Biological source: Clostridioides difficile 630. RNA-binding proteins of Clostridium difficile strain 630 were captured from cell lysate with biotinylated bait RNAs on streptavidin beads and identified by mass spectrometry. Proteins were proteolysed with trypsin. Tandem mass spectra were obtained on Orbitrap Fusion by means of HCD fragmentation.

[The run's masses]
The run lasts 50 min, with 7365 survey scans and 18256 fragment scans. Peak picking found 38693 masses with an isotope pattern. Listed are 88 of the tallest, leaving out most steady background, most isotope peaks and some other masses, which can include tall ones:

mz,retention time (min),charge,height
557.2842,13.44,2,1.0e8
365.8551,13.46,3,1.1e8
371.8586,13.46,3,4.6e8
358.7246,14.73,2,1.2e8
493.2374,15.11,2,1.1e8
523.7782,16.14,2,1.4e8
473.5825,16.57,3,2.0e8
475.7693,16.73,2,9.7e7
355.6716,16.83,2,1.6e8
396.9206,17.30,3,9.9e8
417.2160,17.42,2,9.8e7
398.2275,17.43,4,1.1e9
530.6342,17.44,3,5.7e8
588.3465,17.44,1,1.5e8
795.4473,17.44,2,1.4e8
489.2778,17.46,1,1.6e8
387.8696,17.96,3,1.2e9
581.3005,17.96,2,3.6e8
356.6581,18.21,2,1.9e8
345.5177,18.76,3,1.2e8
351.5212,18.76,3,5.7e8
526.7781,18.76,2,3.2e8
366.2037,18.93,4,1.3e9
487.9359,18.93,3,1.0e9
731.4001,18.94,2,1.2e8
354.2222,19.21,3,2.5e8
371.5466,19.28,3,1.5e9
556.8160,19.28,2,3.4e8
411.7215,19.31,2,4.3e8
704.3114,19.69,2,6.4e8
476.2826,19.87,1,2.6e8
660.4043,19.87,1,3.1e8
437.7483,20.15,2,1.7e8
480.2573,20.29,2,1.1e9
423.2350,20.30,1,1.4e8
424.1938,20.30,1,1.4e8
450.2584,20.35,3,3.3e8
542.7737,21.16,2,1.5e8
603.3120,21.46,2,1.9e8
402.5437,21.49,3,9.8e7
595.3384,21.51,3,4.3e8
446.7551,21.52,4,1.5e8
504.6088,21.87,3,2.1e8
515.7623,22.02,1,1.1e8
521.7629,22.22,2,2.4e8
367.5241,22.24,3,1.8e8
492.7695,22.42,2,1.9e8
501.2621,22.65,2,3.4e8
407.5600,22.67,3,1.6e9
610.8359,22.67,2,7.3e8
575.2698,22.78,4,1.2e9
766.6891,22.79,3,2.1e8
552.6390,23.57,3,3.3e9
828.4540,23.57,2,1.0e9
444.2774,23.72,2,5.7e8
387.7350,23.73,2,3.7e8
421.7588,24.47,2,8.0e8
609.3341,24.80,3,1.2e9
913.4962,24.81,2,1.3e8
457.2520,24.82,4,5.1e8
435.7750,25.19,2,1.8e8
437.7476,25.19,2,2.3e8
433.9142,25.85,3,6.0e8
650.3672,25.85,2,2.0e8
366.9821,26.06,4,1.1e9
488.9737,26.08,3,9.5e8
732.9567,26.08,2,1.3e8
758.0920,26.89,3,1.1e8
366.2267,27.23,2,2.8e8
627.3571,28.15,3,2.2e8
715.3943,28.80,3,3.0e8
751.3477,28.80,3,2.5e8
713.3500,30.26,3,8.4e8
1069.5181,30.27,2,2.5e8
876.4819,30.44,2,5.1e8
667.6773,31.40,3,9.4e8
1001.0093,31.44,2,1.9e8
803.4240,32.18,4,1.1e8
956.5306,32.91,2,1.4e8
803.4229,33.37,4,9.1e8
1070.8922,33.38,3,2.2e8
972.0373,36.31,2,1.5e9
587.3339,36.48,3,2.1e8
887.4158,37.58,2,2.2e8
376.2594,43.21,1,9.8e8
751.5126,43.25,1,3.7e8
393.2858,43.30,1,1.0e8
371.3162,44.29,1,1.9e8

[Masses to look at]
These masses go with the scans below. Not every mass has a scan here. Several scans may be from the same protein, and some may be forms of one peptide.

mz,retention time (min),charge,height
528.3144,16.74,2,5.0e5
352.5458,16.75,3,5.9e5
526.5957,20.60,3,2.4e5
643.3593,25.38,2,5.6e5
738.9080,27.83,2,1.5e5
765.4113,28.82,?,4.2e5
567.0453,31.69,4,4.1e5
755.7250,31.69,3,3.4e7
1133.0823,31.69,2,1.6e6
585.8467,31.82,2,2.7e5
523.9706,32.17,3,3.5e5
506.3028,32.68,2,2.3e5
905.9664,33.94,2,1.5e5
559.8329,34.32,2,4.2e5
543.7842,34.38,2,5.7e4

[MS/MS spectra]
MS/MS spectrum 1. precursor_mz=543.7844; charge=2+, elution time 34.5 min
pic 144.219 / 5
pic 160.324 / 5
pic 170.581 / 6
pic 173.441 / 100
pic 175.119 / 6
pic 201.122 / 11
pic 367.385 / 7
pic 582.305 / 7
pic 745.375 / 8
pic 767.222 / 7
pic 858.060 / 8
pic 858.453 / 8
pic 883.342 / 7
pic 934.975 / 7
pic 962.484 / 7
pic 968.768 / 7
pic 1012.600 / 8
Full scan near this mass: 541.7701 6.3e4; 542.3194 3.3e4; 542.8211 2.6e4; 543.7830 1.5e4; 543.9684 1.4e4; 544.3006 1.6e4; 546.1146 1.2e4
Assignment: DLLYYFPR [90%]
Peaks accounted for: 175.119 is y(1), 582.305 is y(4), 745.375 is y(5), 858.453 is y(6), 201.122 is a(2)

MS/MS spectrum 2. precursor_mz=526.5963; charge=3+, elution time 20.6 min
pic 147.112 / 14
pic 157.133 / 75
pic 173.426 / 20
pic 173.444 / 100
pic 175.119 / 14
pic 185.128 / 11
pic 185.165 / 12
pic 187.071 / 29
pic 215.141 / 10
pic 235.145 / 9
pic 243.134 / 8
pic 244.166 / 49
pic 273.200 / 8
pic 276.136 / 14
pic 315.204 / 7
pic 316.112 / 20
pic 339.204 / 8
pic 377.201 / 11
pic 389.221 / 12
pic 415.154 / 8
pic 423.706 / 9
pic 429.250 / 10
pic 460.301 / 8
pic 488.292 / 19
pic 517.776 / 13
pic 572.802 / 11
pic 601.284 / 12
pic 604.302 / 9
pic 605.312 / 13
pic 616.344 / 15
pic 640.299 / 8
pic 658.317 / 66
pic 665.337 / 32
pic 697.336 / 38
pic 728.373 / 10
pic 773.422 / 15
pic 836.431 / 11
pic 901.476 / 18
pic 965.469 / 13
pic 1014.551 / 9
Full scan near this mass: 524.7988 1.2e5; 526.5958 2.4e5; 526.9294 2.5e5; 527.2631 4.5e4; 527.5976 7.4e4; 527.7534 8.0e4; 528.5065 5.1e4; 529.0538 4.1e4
Assignment: M[Oxidation]KIVIDGM[Oxidation]GGDNAPK [99%]
Peaks accounted for: 147.112 is y(1), 244.166 is y(2), 315.204 is y(3), 429.250 is y(4), 601.284 is y(6), 658.317 is y(7), 276.136 is b(2), 389.221 is b(3), 488.292 is b(4), 773.422 is b(7), 640.299 is y(7)-H2O

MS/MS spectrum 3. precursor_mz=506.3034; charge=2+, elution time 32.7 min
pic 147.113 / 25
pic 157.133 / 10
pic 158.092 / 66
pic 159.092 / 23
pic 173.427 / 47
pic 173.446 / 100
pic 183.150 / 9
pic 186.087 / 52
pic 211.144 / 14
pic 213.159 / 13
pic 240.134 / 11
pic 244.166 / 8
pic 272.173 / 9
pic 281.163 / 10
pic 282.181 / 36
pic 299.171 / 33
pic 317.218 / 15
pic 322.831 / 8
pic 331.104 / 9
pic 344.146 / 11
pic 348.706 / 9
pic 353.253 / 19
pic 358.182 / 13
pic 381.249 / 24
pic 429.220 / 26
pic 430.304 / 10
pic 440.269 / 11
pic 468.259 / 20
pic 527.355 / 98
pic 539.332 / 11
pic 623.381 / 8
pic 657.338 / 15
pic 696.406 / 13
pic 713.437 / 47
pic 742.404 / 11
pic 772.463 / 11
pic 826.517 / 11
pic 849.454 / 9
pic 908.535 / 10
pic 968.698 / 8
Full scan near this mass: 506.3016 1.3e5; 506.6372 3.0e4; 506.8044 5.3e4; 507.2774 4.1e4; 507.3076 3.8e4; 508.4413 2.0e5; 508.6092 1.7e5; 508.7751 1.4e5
Assignment: NAIWPLAVK [99%]
Peaks accounted for: 147.113 is y(1), 317.218 is y(3), 430.304 is y(4), 527.355 is y(5), 713.437 is y(6), 826.517 is y(7), 186.087 is b(2), 299.171 is b(3), 696.406 is y(6)-NH3, 348.706 is y(6)-NH3++, 281.163 is b(3)-H2O, 158.092 is a(2), 183.150 is internal-PL-CO, 211.144 is internal-PL, 282.181 is internal-PLA, 381.249 is internal-PLAV, 468.259 is internal-AIWP, 159.092 is imm(W)

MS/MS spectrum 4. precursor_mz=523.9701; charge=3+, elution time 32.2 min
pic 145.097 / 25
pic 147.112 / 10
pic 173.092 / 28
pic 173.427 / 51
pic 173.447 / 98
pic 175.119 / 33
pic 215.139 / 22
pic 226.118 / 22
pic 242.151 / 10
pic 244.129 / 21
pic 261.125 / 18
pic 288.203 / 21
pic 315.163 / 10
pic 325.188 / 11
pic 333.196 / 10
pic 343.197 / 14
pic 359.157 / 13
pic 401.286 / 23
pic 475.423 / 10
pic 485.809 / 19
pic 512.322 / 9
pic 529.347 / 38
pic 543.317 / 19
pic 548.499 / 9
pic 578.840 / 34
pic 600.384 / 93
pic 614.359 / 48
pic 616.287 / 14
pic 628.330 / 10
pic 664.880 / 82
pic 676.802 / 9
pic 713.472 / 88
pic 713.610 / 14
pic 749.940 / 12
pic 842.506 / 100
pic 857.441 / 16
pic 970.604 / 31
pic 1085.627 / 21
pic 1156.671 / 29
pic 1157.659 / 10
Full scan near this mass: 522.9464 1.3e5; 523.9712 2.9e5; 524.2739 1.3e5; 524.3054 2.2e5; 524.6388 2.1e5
Assignment: AGITAADKEIAQLLR [99%]
Peaks accounted for: 175.119 is y(1), 288.203 is y(2), 401.286 is y(3), 529.347 is y(4), 600.384 is y(5), 713.472 is y(6), 842.506 is y(7), 970.604 is y(8), 485.809 is y(8)++, 1085.627 is y(9), 543.317 is y(9)++, 1156.671 is y(10), 578.840 is y(10)++, 614.359 is y(11)++, 664.880 is y(12)++, 749.940 is y(14)++, 242.151 is b(3), 343.197 is b(4), 857.441 is b(9), 512.322 is y(4)-NH3, 325.188 is b(4)-H2O, 145.097 is internal-TA-CO, 173.092 is internal-TA, 215.139 is internal-IT, 244.129 is internal-DK, 359.157 is internal-TAAD

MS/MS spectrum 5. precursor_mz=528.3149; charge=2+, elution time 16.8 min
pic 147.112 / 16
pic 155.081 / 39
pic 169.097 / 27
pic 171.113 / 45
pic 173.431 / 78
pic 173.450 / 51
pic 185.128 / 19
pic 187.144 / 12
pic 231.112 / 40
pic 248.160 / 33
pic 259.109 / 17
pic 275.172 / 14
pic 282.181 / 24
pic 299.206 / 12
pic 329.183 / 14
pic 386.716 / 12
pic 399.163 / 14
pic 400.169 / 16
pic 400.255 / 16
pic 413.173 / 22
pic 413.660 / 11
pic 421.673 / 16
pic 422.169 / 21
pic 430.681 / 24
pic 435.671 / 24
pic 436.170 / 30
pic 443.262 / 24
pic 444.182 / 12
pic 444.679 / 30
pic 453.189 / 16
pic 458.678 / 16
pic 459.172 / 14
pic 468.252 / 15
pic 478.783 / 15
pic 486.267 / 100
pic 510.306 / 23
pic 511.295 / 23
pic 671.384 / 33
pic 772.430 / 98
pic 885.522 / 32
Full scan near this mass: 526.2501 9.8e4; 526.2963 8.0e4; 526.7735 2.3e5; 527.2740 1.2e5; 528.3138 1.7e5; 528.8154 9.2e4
Assignment: VAITGKPNAGK [99%]
Peaks accounted for: 147.112 is y(1), 275.172 is y(3), 486.267 is y(5), 671.384 is y(7), 772.430 is y(8), 386.716 is y(8)++, 885.522 is y(9), 443.262 is y(9)++, 478.783 is y(10)++, 171.113 is b(2), 400.255 is internal-ITGK

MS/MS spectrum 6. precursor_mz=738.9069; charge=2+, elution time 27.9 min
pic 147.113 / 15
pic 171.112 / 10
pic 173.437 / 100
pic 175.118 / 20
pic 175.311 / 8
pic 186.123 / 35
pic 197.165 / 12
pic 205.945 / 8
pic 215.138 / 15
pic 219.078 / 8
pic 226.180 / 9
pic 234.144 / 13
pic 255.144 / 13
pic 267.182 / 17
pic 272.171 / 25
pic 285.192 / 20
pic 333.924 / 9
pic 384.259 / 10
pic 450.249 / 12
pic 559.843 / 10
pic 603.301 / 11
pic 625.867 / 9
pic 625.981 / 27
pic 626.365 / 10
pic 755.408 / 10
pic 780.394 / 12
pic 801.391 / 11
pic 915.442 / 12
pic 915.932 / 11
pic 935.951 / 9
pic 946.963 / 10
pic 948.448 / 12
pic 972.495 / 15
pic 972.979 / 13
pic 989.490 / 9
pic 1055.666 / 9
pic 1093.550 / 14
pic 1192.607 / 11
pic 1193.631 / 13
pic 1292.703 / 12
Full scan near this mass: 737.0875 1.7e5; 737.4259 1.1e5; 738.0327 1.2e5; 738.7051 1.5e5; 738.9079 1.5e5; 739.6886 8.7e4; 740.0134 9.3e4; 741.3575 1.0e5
Assignment: GKVVEDINQFISK [90%]
Peaks accounted for: 147.113 is y(1), 234.144 is y(2), 1093.550 is y(9), 1192.607 is y(10), 186.123 is b(2), 285.192 is b(3), 384.259 is b(4), 267.182 is b(3)-H2O

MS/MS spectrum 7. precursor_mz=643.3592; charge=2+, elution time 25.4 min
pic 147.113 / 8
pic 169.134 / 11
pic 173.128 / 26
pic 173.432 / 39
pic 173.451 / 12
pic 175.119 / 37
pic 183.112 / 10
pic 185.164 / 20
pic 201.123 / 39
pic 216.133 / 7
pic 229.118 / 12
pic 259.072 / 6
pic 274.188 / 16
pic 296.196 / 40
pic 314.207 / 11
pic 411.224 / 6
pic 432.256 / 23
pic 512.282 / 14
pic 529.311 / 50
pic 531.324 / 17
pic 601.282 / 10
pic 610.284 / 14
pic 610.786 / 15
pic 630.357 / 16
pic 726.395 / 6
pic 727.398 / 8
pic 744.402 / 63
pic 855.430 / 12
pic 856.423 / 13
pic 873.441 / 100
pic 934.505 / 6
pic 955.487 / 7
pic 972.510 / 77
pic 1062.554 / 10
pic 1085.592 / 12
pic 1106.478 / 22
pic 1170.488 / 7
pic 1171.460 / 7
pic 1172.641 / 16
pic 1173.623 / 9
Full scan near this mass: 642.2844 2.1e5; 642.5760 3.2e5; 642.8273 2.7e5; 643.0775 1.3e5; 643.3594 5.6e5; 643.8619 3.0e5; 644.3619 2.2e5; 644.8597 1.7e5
Assignment: ISIVENTPGVTR [99%]
Peaks accounted for: 175.119 is y(1), 432.256 is y(4), 529.311 is y(5), 630.357 is y(6), 744.402 is y(7), 873.441 is y(8), 972.510 is y(9), 1085.592 is y(10), 201.123 is b(2), 314.207 is b(3), 512.282 is y(5)-NH3, 726.395 is y(7)-H2O, 855.430 is y(8)-H2O, 856.423 is y(8)-NH3, 955.487 is y(9)-NH3, 183.112 is b(2)-H2O, 296.196 is b(3)-H2O, 173.128 is a(2), 229.118 is internal-VE

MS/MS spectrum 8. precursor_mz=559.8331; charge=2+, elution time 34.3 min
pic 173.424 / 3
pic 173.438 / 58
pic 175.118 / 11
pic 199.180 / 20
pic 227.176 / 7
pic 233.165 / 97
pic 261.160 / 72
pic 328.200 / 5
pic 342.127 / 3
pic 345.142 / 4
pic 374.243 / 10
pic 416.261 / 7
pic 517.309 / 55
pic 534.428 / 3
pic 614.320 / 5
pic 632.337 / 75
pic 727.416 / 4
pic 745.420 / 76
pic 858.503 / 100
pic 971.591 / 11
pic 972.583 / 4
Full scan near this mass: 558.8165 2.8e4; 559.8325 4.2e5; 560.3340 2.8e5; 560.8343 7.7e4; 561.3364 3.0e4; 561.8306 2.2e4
Assignment: FLLIDTAGLR [99%]
Peaks accounted for: 175.118 is y(1), 416.261 is y(4), 517.309 is y(5), 632.337 is y(6), 745.420 is y(7), 858.503 is y(8), 971.591 is y(9), 261.160 is b(2), 374.243 is b(3), 328.200 is y(3)-NH3, 614.320 is y(6)-H2O, 727.416 is y(7)-H2O, 233.165 is a(2), 199.180 is internal-LL-CO, 227.176 is internal-LL, 345.142 is internal-DTAG

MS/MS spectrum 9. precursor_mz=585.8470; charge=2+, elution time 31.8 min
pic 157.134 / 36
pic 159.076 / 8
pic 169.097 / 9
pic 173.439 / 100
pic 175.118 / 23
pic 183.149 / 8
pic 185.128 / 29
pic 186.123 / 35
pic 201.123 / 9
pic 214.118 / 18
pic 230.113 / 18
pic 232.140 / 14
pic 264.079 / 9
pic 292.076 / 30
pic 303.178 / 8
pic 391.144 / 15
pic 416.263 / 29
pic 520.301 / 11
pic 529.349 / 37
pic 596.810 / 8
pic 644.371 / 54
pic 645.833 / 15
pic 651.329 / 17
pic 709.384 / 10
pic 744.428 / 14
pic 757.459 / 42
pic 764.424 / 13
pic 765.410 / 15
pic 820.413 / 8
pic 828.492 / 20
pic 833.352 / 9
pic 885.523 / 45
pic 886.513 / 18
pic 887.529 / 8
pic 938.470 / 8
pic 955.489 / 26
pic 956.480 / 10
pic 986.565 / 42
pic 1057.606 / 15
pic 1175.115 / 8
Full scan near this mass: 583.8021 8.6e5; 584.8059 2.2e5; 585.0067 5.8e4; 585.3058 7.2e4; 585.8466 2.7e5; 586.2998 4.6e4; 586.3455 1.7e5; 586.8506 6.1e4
Assignment: LATGALDLALGR [99%]
Peaks accounted for: 175.118 is y(1), 232.140 is y(2), 416.263 is y(4), 529.349 is y(5), 644.371 is y(6), 757.459 is y(7), 828.492 is y(8), 885.523 is y(9), 986.565 is y(10), 1057.606 is y(11), 185.128 is b(2), 520.301 is y(11)-H2O++, 157.134 is a(2), 159.076 is internal-TG, 230.113 is internal-ATG

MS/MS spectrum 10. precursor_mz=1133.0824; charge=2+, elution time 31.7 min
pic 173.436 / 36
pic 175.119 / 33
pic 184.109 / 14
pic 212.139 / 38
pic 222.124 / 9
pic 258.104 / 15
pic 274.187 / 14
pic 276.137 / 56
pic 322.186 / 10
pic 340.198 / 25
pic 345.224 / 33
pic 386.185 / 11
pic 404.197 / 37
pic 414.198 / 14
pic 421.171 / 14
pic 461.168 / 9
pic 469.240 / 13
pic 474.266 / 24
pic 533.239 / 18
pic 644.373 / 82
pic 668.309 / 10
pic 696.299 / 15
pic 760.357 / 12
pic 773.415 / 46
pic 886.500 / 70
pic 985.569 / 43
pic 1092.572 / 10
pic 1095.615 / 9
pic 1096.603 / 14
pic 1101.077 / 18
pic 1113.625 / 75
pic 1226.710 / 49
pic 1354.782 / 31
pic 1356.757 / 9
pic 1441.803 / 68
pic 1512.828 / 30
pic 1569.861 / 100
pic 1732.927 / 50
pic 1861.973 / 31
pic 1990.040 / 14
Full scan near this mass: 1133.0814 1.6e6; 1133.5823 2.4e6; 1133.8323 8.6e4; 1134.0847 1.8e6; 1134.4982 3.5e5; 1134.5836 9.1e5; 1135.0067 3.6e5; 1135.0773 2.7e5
Assignment: M[Oxidation]KQEYGASQIQVLEGLEAVR [99%]
Peaks accounted for: 175.119 is y(1), 274.187 is y(2), 345.224 is y(3), 474.266 is y(4), 644.373 is y(6), 773.415 is y(7), 886.500 is y(8), 985.569 is y(9), 1113.625 is y(10), 1226.710 is y(11), 1354.782 is y(12), 1441.803 is y(13), 1512.828 is y(14), 1569.861 is y(15), 1732.927 is y(16), 1861.973 is y(17), 1990.040 is y(18), 276.137 is b(2), 404.197 is b(3), 533.239 is b(4), 696.299 is b(5), 1095.615 is y(10)-H2O, 1096.603 is y(10)-NH3, 212.139 is b(2)-CH4SO, 340.198 is b(3)-CH4SO, 386.185 is b(3)-H2O, 469.240 is b(4)-CH4SO, 668.309 is a(5), 1101.077 is parent-CH4SO++, 421.171 is internal-QEY

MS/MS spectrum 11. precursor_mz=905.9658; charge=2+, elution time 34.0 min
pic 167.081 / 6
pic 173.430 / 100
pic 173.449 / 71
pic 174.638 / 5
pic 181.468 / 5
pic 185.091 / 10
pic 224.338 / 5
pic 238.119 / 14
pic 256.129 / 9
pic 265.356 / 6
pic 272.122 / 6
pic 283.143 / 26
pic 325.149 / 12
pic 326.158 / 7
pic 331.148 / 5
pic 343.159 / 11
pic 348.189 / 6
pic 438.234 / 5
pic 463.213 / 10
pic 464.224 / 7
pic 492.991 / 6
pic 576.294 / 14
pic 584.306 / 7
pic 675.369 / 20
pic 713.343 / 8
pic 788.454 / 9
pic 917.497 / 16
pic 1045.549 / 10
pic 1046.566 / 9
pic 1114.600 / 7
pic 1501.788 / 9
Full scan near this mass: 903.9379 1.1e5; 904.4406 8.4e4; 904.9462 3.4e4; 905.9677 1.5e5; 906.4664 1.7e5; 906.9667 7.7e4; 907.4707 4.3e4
Assignment: FYPSASIQEIVLDNSK [90%]
Peaks accounted for: 348.189 is y(3), 463.213 is y(4), 576.294 is y(5), 675.369 is y(6), 788.454 is y(7), 917.497 is y(8), 1045.549 is y(9), 283.143 is a(2), 238.119 is internal-PSA-H2O, 256.129 is internal-PSA, 343.159 is internal-LDN, 584.306 is internal-PSASIQ

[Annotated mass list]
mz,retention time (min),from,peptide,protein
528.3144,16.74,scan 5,VAITGKPNAGK,der
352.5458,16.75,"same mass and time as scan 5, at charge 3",VAITGKPNAGK,der
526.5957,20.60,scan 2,M[Oxidation]KIVIDGM[Oxidation]GGDNAPK,plsX
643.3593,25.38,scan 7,ISIVENTPGVTR,der
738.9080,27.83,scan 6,GKVVEDINQFISK,plsX
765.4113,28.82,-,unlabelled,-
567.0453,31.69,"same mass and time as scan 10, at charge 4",M[Oxidation]KQEYGASQIQVLEGLEAVR,gyrB
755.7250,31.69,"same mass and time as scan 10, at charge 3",M[Oxidation]KQEYGASQIQVLEGLEAVR,gyrB
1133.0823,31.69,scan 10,M[Oxidation]KQEYGASQIQVLEGLEAVR,gyrB
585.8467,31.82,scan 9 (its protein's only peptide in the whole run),LATGALDLALGR,Cyclic-di-AMP phosphodiesterase (Q181R1) (rests on one peptide)
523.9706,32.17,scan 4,AGITAADKEIAQLLR,der
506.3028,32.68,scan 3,NAIWPLAVK,"Oxidoreductase, NAD/FAD binding subunit (Q18CR6)"
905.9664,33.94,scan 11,FYPSASIQEIVLDNSK,"Oxidoreductase, NAD/FAD binding subunit (Q18CR6)"
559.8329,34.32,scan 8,FLLIDTAGLR,der
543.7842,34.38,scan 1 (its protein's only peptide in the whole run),DLLYYFPR,recG (rests on one peptide)

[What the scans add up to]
- Scans 2 and 6: 2 peptides of Phosphate acyltransferase (plsX, Q18B41). These scans cover residues 1-15 and 317-329 of its 340 residues.
- Scans 3 and 11: 2 peptides of Oxidoreductase, NAD/FAD binding subunit (CD630_01760, Q18CR6). These scans cover residues 200-215 and 280-288 of its 408 residues.
- Scans 4, 5, 7 and 8: 4 peptides of GTPase Der (der, Q182W6). These scans cover residues 30-41, 97-111, 181-191 and 228-237 of its 441 residues.